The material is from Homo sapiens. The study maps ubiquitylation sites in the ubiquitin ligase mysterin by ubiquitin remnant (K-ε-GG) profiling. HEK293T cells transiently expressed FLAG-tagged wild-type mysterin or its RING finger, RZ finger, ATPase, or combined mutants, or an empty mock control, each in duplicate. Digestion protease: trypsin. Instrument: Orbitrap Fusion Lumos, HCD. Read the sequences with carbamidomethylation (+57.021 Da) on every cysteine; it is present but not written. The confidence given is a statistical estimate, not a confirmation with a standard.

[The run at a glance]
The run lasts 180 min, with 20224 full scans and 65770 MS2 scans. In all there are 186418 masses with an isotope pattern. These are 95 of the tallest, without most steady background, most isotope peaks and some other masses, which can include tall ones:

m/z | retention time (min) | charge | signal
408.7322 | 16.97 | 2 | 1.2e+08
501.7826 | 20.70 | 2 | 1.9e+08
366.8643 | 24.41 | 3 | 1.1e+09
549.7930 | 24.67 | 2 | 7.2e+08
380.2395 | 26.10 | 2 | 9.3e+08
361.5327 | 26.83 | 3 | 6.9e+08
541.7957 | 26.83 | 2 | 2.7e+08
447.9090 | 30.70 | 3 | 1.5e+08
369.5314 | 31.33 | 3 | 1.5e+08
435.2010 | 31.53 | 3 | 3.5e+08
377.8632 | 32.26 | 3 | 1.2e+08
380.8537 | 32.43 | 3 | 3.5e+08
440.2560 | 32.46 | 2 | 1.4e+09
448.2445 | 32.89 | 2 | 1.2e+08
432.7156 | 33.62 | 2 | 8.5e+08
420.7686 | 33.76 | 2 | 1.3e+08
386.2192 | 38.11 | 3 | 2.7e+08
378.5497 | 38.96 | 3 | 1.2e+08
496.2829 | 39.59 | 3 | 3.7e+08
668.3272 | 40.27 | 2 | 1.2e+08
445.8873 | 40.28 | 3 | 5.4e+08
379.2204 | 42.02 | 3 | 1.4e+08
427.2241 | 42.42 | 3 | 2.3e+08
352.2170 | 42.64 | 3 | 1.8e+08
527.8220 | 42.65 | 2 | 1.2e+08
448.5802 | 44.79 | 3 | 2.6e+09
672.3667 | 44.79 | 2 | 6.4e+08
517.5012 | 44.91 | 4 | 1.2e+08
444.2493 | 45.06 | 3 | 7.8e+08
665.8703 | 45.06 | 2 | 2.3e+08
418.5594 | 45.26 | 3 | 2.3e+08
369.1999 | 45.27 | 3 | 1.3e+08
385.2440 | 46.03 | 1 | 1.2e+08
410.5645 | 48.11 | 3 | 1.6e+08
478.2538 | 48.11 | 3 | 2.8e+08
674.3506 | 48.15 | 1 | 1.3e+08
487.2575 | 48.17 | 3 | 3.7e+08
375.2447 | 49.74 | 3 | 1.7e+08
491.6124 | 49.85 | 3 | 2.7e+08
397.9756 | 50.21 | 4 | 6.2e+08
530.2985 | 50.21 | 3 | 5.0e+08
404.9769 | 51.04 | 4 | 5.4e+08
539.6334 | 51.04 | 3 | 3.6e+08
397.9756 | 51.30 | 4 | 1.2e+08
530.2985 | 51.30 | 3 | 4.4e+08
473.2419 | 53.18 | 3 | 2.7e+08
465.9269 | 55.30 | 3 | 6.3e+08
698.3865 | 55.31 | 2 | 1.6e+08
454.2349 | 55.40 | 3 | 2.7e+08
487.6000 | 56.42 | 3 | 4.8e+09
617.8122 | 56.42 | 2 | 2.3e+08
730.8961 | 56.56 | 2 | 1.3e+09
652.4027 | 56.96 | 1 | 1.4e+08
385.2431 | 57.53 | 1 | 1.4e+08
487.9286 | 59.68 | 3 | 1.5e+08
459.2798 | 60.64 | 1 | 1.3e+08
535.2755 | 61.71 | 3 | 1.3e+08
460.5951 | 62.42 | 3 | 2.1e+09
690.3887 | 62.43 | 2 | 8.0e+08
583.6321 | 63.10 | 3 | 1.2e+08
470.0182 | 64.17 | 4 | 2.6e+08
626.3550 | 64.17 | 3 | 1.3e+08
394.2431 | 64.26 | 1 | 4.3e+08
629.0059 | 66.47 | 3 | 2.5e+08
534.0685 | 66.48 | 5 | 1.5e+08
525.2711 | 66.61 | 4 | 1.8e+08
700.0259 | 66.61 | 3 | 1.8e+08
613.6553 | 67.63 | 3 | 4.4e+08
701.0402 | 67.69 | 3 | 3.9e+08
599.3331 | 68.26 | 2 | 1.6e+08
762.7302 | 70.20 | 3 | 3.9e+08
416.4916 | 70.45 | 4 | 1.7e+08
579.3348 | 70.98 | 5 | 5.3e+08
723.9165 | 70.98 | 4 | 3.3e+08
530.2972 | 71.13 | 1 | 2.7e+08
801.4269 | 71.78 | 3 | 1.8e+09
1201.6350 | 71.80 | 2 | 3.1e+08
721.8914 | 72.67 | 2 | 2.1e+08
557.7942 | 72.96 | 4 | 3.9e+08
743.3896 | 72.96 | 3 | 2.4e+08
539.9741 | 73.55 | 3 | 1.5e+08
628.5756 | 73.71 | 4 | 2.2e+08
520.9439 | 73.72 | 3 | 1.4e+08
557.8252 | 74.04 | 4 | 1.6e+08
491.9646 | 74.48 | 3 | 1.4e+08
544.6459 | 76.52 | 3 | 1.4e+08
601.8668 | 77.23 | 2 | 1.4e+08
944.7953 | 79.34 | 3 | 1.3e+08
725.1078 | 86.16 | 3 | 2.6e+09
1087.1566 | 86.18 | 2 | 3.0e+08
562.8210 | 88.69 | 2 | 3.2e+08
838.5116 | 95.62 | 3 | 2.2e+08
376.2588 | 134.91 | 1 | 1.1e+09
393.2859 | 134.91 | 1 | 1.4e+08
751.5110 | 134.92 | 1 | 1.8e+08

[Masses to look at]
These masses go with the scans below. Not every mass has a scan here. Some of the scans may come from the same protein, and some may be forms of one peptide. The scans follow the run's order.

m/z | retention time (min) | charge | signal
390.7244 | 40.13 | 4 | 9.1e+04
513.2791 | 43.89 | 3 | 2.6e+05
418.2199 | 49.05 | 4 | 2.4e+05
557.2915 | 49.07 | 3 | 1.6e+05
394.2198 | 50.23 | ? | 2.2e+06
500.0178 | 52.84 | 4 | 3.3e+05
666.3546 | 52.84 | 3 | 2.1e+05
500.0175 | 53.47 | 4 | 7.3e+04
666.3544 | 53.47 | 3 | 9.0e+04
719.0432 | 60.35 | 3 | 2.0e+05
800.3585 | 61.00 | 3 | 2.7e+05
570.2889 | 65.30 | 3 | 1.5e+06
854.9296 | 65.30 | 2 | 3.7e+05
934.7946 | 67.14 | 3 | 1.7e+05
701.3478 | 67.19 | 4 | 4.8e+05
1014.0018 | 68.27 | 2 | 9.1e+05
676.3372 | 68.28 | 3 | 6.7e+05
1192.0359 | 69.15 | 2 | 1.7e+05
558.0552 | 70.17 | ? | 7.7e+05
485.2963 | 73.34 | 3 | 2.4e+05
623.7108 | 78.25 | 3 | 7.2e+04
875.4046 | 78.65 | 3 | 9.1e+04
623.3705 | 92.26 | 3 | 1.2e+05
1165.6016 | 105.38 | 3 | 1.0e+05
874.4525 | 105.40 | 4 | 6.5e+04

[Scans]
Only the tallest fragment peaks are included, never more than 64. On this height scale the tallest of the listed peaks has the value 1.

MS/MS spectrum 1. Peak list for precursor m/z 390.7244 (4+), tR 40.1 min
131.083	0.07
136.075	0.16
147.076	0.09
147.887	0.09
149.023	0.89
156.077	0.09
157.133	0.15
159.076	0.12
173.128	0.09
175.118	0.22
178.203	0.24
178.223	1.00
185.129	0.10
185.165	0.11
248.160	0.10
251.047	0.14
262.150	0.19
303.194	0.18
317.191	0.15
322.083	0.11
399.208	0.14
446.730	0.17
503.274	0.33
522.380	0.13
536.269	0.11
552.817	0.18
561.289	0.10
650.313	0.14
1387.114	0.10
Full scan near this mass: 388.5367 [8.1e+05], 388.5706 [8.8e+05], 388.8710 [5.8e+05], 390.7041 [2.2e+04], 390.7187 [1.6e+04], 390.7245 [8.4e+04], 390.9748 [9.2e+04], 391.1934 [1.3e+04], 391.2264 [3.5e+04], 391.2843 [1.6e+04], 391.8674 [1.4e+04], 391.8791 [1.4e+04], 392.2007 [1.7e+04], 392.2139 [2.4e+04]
Labelled peaks:
173.128: a_2
175.118: y_1
262.150: y_2
399.208: y_3
446.730: y_6^2
503.274: y_7^2
536.269: y_4
650.313: y_5
ID: LSAAIVLK[+114.0429]NHHSR
Assignment confidence: 99%
Source protein: Nuclear pore complex protein Nup133 (NUP133, Q8WUM0)

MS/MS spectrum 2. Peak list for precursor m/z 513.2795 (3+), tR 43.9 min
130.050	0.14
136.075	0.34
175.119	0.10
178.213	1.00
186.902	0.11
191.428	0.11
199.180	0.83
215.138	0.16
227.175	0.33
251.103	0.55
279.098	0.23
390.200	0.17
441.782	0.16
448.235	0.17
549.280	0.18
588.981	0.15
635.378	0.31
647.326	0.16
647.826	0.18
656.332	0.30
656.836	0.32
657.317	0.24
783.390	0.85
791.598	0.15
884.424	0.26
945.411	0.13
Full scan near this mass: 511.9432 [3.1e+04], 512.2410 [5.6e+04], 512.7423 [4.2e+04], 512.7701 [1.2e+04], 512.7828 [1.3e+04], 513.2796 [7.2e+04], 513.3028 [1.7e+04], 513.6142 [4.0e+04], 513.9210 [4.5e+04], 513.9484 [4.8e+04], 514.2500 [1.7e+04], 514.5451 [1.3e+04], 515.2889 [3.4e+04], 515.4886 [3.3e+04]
Labelled peaks:
175.119: y_1
199.180: a_2
227.175: b_2
448.235: y_3
549.280: y_4
647.326: y_10-H2O^2
647.826: y_10-NH3^2
656.332: y_10^2
656.836: y_10^2 iso1
783.390: y_6
884.424: y_7
ID: LLANK[+114.0429]TPHTWSR
Assignment confidence: 99%
Source protein: Integrator complex subunit 7 (INTS7, Q9NVH2)

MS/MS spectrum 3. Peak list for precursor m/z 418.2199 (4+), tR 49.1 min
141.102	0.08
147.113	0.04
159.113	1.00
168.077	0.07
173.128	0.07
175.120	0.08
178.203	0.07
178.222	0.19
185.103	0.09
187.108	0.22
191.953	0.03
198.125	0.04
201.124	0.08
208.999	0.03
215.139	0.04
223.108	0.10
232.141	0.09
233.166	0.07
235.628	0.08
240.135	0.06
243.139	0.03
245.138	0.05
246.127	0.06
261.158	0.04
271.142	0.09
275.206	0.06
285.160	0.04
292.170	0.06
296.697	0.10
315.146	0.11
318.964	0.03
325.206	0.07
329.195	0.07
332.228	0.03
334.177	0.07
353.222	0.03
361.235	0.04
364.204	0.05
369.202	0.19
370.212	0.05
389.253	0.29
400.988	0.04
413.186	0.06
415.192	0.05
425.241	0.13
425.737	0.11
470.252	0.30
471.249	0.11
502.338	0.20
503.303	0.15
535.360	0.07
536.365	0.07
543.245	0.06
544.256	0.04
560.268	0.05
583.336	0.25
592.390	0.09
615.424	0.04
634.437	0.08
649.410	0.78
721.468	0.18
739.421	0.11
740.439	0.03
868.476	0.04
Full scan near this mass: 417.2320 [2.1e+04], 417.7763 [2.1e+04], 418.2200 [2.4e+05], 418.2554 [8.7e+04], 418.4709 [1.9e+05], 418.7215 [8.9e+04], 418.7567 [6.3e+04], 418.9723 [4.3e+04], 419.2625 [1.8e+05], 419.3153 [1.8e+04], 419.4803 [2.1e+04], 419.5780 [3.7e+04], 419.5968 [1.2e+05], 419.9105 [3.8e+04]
Labelled peaks:
168.077: b_2-H2O
175.120: y_1
185.103: y_3^2
232.141: y_2
235.628: y_4^2
292.170: y_5^2
315.146: b_3-H2O
369.202: y_3
370.212: y_7^2
413.186: b_4-NH3
425.241: y_8-H2O^2
425.737: y_8-NH3^2
470.252: y_4
543.245: b_5-H2O
583.336: y_5
739.421: y_7
ID: QGFPMK[+114.0429]QGVLTHGR
Assignment confidence: 90%
Source protein: Small ribosomal subunit protein eS6 (RPS6, P62753)

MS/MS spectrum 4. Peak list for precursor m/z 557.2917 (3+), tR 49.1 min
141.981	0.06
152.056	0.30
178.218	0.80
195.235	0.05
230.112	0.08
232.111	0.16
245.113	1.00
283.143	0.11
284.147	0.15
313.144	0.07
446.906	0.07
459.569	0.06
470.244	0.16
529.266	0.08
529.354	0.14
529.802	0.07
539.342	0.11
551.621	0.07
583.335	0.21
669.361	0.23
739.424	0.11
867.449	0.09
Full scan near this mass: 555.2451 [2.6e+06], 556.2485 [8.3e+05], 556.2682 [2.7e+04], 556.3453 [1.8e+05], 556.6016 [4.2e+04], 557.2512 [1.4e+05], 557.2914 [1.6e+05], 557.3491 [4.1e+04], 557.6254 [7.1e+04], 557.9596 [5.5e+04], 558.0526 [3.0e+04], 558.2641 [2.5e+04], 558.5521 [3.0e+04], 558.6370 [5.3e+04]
The same neutral mass as scan 3, in a different charge state and at about the same time. Shared peaks include scan 3's y_4, y_5 and y_7.
Labelled peaks:
470.244: y_4
551.621: precursor-NH3^3
583.335: y_5
669.361: y_11^2
739.424: y_7
ID: QGFPMK[+114.0429]QGVLTHGR
Assignment confidence: 90%
Source protein: Small ribosomal subunit protein eS6 (RPS6, P62753)

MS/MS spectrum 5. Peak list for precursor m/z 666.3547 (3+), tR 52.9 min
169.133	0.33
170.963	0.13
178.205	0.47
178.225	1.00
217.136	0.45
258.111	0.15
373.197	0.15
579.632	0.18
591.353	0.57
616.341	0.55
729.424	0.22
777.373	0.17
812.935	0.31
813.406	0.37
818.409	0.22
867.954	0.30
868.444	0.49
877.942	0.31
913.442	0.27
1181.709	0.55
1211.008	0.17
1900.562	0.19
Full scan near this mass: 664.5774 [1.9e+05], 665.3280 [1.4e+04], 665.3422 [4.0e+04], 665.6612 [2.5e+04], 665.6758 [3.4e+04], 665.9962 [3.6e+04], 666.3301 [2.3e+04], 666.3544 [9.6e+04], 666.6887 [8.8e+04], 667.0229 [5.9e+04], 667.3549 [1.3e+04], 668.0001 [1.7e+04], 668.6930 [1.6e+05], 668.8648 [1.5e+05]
Labelled peaks:
217.136: a_2
258.111: int QE
591.353: y_9^2
616.341: y_5
729.424: y_6
812.935: y_13^2
867.954: y_14-H2O^2
868.444: y_14-NH3^2
1181.709: y_9
ID: IMQEEGQPLK[+114.0429]LPDTKR
Assignment confidence: 90%
Source protein: PAT complex subunit CCDC47 (CCDC47, Q96A33)

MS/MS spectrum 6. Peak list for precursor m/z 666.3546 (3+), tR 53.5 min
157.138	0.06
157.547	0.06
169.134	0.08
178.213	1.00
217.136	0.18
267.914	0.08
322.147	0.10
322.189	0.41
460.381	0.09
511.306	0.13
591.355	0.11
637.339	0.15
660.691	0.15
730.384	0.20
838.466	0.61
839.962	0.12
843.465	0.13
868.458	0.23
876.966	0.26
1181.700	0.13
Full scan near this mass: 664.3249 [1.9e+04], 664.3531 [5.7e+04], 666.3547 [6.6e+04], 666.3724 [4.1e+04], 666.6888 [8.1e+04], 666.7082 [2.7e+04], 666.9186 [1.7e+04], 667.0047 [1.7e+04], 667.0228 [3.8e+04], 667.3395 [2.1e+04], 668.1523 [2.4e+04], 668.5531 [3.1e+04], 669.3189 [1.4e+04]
Labelled peaks:
217.136: a_2
591.355: y_9^2
730.384: y_5
843.465: y_6
868.458: y_14-NH3^2
876.966: y_14^2
1181.700: y_9
ID: IMQEEGQPLKLPDTK[+114.0429]R
Assignment confidence: 90%
Source protein: PAT complex subunit CCDC47 (CCDC47, Q96A33)

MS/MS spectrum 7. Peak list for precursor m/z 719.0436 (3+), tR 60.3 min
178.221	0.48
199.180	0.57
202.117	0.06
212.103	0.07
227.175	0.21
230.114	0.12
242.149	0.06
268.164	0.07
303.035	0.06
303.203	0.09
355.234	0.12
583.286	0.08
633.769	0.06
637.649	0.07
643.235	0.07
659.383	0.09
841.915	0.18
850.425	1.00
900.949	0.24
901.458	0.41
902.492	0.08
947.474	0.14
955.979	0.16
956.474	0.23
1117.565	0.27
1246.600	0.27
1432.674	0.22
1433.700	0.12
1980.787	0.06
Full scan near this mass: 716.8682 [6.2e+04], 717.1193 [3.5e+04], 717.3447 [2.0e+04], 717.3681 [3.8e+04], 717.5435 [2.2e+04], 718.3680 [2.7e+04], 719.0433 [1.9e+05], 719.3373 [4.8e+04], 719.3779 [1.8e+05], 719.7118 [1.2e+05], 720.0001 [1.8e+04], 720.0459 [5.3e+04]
Labelled peaks:
199.180: a_2
202.117: int QT-CO
212.103: int QT-H2O
227.175: b_2
230.114: int QT
242.149: int IQ
268.164: int PGL
303.203: y_3
355.234: b_3
583.286: int PGLWE
659.383: y_5
841.915: y_14-NH3^2
850.425: y_14^2
900.949: y_15^2
901.458: y_15^2 iso1
955.979: y_16-H2O^2
956.474: y_16-NH3^2
1117.565: y_9
1246.600: y_10
1432.674: y_11
ID: IIQTPGLWESENQNK[+114.0429]GVK
Assignment confidence: 90%
Source protein: Ras-related protein Rab-18 (RAB18, Q9NP72)

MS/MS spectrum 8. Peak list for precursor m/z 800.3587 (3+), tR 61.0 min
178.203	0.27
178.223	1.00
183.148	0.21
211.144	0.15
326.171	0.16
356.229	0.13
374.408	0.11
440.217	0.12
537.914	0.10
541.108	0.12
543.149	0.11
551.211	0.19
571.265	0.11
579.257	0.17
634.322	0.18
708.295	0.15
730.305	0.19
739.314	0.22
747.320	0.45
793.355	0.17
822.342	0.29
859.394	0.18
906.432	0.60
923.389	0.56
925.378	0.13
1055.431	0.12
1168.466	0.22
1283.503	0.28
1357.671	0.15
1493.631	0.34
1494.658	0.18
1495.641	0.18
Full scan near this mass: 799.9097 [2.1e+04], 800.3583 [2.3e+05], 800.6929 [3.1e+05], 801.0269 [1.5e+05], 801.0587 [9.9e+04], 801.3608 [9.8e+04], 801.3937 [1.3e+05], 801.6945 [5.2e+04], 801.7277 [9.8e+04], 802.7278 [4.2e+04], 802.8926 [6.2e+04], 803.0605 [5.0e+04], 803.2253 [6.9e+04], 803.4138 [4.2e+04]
Labelled peaks:
183.148: int IP-CO
211.144: int IP
326.171: int PID
356.229: int K[+114.0429]I
440.217: int PIDN
551.211: b_5
579.257: y_4
634.322: int DYK[+114.0429]I
708.295: y_5
747.320: y_12^2
793.355: b_6
822.342: y_6
859.394: y_7-CH4SO
906.432: b_7
923.389: y_7
1168.466: y_9
1283.503: y_10
1493.631: y_12
ID: SGQDYK[+114.0429]IPIDNMTNEM[+15.9949]EQR
Assignment confidence: 99%
Source protein: Integrator complex subunit 7 (INTS7, Q9NVH2)

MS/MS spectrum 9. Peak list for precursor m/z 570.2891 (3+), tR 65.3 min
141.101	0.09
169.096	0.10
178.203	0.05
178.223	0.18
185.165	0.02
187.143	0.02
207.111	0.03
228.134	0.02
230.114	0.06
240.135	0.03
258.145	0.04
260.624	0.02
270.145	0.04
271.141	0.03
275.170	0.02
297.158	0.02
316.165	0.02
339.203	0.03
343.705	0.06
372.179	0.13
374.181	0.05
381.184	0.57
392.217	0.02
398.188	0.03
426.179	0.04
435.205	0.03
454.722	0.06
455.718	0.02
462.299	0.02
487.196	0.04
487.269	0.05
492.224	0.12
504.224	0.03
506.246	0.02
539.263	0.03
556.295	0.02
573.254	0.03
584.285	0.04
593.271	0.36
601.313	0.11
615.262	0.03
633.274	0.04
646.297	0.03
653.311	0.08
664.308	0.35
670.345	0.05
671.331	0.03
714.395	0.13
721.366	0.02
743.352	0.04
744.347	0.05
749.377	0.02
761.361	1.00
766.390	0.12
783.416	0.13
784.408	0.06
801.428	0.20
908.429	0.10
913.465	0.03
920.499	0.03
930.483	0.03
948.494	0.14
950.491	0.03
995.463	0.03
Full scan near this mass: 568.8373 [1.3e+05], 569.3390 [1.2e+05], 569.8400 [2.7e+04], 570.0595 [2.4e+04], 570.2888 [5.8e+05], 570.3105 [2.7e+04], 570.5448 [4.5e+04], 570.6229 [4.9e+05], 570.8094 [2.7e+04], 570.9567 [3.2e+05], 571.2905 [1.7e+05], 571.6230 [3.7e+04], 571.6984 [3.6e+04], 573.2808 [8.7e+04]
Labelled peaks:
141.101: int PA-CO
169.096: int PA
228.134: int LN
230.114: int ATG
258.145: y_2-NH3
270.145: int PAT
275.170: y_2
316.165: int FPA
372.179: y_7-H2O^2
374.181: b_2
381.184: y_7^2
392.217: b_6-H2O^2
435.205: y_3
454.722: y_8^2
487.196: int PATGC
487.269: b_3
492.224: y_4
584.285: b_4-NH3
593.271: y_5
601.313: b_4
646.297: y_6-H2O
664.308: y_6
714.395: b_5
743.352: y_7-H2O
761.361: y_7
783.416: b_6-H2O
784.408: b_6-NH3
801.428: b_6
908.429: y_8
920.499: a_7
930.483: b_7-H2O
948.494: b_7
995.463: y_9
ID: MK[+114.0429]LNISFPATGCQK
Assignment confidence: 99%
Source protein: Small ribosomal subunit protein eS6 (RPS6, P62753)

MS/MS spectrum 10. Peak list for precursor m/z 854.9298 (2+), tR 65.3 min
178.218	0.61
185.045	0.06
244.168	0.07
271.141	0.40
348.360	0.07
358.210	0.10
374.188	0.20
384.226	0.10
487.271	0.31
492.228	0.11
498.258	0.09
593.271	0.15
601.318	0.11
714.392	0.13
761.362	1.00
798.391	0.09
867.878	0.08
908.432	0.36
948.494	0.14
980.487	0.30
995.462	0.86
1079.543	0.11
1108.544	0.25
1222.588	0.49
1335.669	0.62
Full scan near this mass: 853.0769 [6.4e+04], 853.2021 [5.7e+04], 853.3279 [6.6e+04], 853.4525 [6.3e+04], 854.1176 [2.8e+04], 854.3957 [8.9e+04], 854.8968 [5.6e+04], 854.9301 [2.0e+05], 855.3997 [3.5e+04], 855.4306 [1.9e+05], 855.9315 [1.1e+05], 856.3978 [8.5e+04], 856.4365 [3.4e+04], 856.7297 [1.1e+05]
Same neutral mass as scan 9, in a different charge state and at about the same time. The peaks in common include that scan's b_4, b_5, b_7, y_4, y_5, y_7, y_8 and y_9.
Labelled peaks:
374.188: b_2
487.271: b_3
492.228: y_4
593.271: y_5
601.318: b_4
714.392: b_5
761.362: y_7
908.432: y_8
948.494: b_7
995.462: y_9
1108.544: y_10
1222.588: y_11
1335.669: y_12
ID: MK[+114.0429]LNISFPATGCQK
Assignment confidence: 99%
Source protein: Small ribosomal subunit protein eS6 (RPS6, P62753)

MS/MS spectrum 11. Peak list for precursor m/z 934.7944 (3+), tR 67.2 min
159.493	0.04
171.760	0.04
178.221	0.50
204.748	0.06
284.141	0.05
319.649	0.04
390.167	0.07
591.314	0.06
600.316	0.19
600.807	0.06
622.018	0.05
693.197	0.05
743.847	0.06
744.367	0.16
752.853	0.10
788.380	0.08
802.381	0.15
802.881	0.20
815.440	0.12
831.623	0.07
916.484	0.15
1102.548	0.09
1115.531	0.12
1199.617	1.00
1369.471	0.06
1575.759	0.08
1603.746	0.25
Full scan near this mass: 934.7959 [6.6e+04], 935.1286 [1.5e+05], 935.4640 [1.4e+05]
Labelled peaks:
284.141: int PW
390.167: int PEY
591.314: y_12-H2O^2
600.316: y_12^2
743.847: b_11-H2O^2
752.853: b_11^2
802.381: b_12^2
802.881: b_12^2 iso1
815.440: y_9
916.484: y_10
1102.548: y_11
1115.531: b_8
1199.617: y_12
1575.759: a_12
1603.746: b_12
ID: REESLEK[+114.0429]EPEYVPWTATSGPGGIR
Assignment confidence: 90%
Source protein: Nuclear pore complex protein Nup133 (NUP133, Q8WUM0)

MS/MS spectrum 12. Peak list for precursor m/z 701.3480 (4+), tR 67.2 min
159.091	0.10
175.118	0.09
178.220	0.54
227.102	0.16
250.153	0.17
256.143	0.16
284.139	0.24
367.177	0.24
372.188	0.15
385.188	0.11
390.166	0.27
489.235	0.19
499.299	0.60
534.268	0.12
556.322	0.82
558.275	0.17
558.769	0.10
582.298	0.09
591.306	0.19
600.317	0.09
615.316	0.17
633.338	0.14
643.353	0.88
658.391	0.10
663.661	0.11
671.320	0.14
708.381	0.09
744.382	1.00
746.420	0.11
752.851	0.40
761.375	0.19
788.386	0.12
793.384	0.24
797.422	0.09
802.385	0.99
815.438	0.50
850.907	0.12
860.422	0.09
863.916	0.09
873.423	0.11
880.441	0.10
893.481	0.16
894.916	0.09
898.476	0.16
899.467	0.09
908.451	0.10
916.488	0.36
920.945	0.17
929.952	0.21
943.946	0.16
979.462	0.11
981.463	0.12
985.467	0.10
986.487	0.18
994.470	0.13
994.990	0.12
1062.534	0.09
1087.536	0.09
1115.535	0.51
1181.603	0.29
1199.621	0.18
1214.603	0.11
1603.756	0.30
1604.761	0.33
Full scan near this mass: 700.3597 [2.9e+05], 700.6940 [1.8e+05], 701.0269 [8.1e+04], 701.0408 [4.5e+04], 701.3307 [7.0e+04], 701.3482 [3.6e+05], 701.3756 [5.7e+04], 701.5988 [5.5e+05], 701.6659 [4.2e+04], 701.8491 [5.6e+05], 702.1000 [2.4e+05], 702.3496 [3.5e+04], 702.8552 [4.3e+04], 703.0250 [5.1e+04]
Same neutral mass as scan 11, in a different charge state and at about the same time. Recurring here: scan 11's b_8, b_11^2, b_12, b_12^2, y_9, y_10, y_12 and y_12^2.
Labelled peaks:
159.091: imm. W
175.118: y_1
227.102: int EP
250.153: y_5^2
256.143: int PW-CO
284.139: int PW
367.177: int PWT-H2O
372.188: int EK[+114.0429]
385.188: int PWT
390.166: int PEY
489.235: int PEYV
499.299: y_5
556.322: y_6
558.275: b_8^2
591.306: y_12-H2O^2
600.317: y_12^2
615.316: b_5
643.353: y_7
671.320: b_10^2
752.851: b_11^2
793.384: b_12-H2O^2
797.422: y_9-H2O
802.385: b_12^2
815.438: y_9
850.907: b_13^2
898.476: y_10-H2O
899.467: y_10-NH3
916.488: y_10
943.946: b_14^2
985.467: b_15-H2O^2
986.487: b_7
994.470: b_15^2
1087.536: a_8
1115.535: b_8
1181.603: y_12-H2O
1199.621: y_12
1603.756: b_12
1604.761: b_12 iso1
ID: REESLEK[+114.0429]EPEYVPWTATSGPGGIR
Assignment confidence: 99%
Source protein: Nuclear pore complex protein Nup133 (NUP133, Q8WUM0)

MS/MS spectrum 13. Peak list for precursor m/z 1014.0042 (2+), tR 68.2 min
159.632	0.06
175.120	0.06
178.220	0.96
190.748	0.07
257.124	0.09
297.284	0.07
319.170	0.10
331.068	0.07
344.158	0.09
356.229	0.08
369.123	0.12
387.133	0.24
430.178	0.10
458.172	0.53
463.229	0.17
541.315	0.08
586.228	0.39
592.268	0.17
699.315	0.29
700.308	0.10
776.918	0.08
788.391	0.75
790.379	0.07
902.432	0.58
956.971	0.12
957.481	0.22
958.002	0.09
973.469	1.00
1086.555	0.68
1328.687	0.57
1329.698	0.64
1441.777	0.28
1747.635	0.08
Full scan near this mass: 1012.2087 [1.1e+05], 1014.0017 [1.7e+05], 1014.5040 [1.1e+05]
Labelled peaks:
175.120: y_1
257.124: int GAQ
319.170: y_3
344.158: int SGAQ
356.229: int IK[+114.0429]
369.123: b_4-H2O
387.133: b_4
430.178: a_5
458.172: b_5
463.229: y_5
586.228: b_6
592.268: y_6
699.315: b_7
788.391: y_8
902.432: y_9
973.469: y_10
1086.555: y_11
1328.687: y_12
1329.698: y_12 iso1
1441.777: y_13
ID: [-17.0265]-QMSGAQIK[+114.0429]IANPVEGSSGR
Assignment confidence: 99%
Source protein: Poly(rC)-binding protein 1 (PCBP1, Q15365)

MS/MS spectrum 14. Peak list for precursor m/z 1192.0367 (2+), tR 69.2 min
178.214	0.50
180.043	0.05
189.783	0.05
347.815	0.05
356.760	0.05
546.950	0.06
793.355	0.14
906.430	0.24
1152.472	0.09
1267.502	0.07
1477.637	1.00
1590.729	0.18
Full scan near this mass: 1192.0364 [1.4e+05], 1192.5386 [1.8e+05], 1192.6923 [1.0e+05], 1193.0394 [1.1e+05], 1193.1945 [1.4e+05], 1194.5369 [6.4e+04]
Compared with scan 8, this peptide measures about 16.00 Da lighter. The peaks in common include scan 8's b_6 and b_7. Shifted by that mass: scan 8's y_9 to 1152.472, y_10 to 1267.502, y_12 to 1477.637.
Labelled peaks:
793.355: b_6
906.430: b_7
1152.472: y_9
1267.502: y_10
1477.637: y_12
1590.729: y_13
ID: SGQDYK[+114.0429]IPIDNMTNEMEQR
Assignment confidence: 60%
Other contenders: something unlisted [40%]
Source protein: Integrator complex subunit 7 (INTS7, Q9NVH2), if the peptide is right

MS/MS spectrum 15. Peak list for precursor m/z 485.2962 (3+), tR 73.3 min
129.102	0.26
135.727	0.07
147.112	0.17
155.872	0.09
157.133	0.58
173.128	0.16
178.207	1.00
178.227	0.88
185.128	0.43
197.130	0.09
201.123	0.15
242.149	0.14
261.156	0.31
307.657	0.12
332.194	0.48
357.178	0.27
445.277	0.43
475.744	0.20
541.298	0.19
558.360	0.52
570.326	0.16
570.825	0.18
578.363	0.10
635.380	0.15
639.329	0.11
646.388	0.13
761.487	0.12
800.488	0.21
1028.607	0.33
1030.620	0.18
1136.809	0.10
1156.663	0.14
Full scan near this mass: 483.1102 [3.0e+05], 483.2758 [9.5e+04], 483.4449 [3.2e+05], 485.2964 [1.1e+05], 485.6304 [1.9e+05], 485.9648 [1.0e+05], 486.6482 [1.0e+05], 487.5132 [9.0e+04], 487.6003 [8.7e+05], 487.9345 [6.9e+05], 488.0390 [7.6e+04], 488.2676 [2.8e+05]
Labelled peaks:
129.102: y_1-H2O
147.112: y_1
157.133: a_2
185.128: b_2
242.149: int IQ
261.156: y_2
332.194: y_3
357.178: int IQD
445.277: y_4
541.298: b_5
558.360: y_5
570.326: y_9-NH3^2
570.825: y_9-NH3^2 iso1
635.380: y_10^2
1028.607: y_8
1156.663: y_9
ID: LAIQDLK[+114.0429]LLANK
Assignment confidence: 99%
Source protein: Integrator complex subunit 7 (INTS7, Q9NVH2)

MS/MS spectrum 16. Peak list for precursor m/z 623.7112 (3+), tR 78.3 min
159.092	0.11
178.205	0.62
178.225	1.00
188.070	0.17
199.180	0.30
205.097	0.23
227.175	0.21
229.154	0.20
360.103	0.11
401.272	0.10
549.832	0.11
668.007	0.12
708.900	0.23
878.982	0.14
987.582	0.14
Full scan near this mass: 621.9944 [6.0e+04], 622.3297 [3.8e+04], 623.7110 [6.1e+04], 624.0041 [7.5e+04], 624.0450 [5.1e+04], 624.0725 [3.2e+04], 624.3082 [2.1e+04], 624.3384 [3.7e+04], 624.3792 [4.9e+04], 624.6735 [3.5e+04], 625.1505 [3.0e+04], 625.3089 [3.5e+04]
Labelled peaks:
199.180: a_2
227.175: b_2
708.900: y_13^2
987.582: y_8
ID: ILIIGESGVGK[+114.0429]SSLLLR
Assignment confidence: 60%
Other contenders: something unlisted [40%]
Source protein: Ras-related protein Rab-18 (RAB18, Q9NP72), if the peptide is right

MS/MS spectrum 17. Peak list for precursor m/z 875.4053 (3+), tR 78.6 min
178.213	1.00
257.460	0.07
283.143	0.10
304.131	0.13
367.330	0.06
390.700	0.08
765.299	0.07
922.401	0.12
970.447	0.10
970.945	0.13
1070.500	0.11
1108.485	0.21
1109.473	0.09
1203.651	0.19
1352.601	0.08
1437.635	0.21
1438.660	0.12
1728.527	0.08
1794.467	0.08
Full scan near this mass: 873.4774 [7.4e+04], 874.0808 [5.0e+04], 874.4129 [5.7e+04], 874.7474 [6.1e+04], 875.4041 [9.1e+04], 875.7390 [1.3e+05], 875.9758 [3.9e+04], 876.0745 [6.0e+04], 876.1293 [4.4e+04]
Labelled peaks:
304.131: b_3-H2O
922.401: y_8
970.447: y_16^2
970.945: y_16^2 iso1
1070.500: y_18^2
1108.485: y_9
1437.635: y_11
ID: SSFYSLTSSNISK[+114.0429]WELDDSSEK
Assignment confidence: 60%
Other contenders: something unlisted [40%]
Source protein: Nuclear pore complex protein Nup133 (NUP133, Q8WUM0), if the peptide is right

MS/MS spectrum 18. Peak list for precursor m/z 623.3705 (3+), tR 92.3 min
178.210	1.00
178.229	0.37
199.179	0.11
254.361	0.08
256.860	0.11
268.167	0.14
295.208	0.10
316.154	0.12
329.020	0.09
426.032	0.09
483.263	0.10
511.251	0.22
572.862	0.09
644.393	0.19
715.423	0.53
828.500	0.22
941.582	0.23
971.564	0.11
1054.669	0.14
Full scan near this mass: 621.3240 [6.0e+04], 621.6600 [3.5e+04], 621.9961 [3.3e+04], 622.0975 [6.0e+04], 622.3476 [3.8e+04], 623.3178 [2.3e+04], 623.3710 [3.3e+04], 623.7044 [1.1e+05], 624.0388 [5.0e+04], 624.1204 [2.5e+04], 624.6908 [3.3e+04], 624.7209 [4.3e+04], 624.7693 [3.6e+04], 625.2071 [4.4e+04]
Labelled peaks:
316.154: b_3
644.393: y_4
715.423: y_5
828.500: y_6
941.582: y_7
1054.669: y_8
ID: LSDLVNTAILIALNK[+114.0429]R
Assignment confidence: 90%
Source protein: Nuclear pore complex protein Nup133 (NUP133, Q8WUM0)

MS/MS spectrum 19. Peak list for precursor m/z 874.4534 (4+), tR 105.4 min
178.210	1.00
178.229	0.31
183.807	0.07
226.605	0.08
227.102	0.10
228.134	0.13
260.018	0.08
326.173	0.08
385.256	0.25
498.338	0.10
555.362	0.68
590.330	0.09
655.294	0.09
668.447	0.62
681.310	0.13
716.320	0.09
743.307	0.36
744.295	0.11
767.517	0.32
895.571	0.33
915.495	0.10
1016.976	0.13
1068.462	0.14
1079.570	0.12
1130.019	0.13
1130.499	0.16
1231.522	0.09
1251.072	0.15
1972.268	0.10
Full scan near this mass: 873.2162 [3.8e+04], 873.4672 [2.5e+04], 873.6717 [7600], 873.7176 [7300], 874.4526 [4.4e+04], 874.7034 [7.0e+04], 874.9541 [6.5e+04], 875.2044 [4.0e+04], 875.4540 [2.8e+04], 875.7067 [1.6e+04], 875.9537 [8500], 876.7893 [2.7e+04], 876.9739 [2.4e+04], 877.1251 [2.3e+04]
Labelled peaks:
227.102: int PE
228.134: int VQ
326.173: int PLD
385.256: y_3
498.338: y_4
555.362: y_5
590.330: int YAK[+114.0429]I
668.447: y_6
681.310: int PDPELE
743.307: b_6
767.517: y_7
895.571: y_8
1016.976: b_16^2
1068.462: b_9
1130.019: b_18^2
1231.522: b_10
1251.072: b_20^2
ID: CPEDQLPLDYAK[+114.0429]IYPDPELEVQVLGLPIR
Assignment confidence: 90%
Source protein: TNF receptor-associated factor 4 (TRAF4, Q9BUZ4)

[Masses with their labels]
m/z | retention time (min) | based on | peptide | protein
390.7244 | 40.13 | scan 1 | LSAAIVLK[+114.0429]NHHSR | NUP133
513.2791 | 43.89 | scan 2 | LLANK[+114.0429]TPHTWSR | INTS7
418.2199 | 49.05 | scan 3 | QGFPMK[+114.0429]QGVLTHGR | RPS6
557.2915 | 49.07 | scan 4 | QGFPMK[+114.0429]QGVLTHGR | RPS6
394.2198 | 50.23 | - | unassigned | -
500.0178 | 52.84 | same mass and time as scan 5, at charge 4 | IMQEEGQPLK[+114.0429]LPDTKR | CCDC47
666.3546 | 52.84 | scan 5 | IMQEEGQPLK[+114.0429]LPDTKR | CCDC47
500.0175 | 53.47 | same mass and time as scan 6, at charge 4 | IMQEEGQPLKLPDTK[+114.0429]R | CCDC47
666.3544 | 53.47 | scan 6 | IMQEEGQPLKLPDTK[+114.0429]R | CCDC47
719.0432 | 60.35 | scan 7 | IIQTPGLWESENQNK[+114.0429]GVK | RAB18
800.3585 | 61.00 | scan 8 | SGQDYK[+114.0429]IPIDNMTNEM[+15.9949]EQR | INTS7
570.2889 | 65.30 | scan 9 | MK[+114.0429]LNISFPATGCQK | RPS6
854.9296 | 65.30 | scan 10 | MK[+114.0429]LNISFPATGCQK | RPS6
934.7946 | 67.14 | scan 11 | REESLEK[+114.0429]EPEYVPWTATSGPGGIR | NUP133
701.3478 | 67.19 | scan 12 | REESLEK[+114.0429]EPEYVPWTATSGPGGIR | NUP133
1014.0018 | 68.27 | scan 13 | [-17.0265]-QMSGAQIK[+114.0429]IANPVEGSSGR | PCBP1
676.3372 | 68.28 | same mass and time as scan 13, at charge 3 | [-17.0265]-QMSGAQIK[+114.0429]IANPVEGSSGR | PCBP1
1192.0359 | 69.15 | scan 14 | SGQDYK[+114.0429]IPIDNMTNEMEQR (uncertain) | INTS7, if the peptide is right
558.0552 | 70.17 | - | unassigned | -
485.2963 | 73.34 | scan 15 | LAIQDLK[+114.0429]LLANK | INTS7
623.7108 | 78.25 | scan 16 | ILIIGESGVGK[+114.0429]SSLLLR (uncertain) | RAB18, if the peptide is right
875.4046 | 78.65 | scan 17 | SSFYSLTSSNISK[+114.0429]WELDDSSEK (uncertain) | NUP133, if the peptide is right
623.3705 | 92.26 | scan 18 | LSDLVNTAILIALNK[+114.0429]R | NUP133
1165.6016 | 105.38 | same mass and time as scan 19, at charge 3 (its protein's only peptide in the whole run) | CPEDQLPLDYAK[+114.0429]IYPDPELEVQVLGLPIR | TRAF4 (rests on one peptide)
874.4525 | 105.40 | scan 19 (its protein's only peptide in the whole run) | CPEDQLPLDYAK[+114.0429]IYPDPELEVQVLGLPIR | TRAF4 (rests on one peptide)

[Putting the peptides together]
- Scans 1, 11, 12 and 18: 3 peptides of Nuclear pore complex protein Nup133 (NUP133, Q8WUM0). These scans cover residues 647-675 and 752-775 of its 1156 residues. Scan 17 may belong here too.
- Scans 2, 8 and 15: 3 peptides of Integrator complex subunit 7 (INTS7, Q9NVH2). These scans cover residues 271-289 and 862-880 of its 962 residues. Scan 14 may belong here too.
- Scans 3, 4, 9 and 10: 2 peptides of Small ribosomal subunit protein eS6 (RPS6, P62753). These scans cover residues 1-14 and 59-72 of its 249 residues.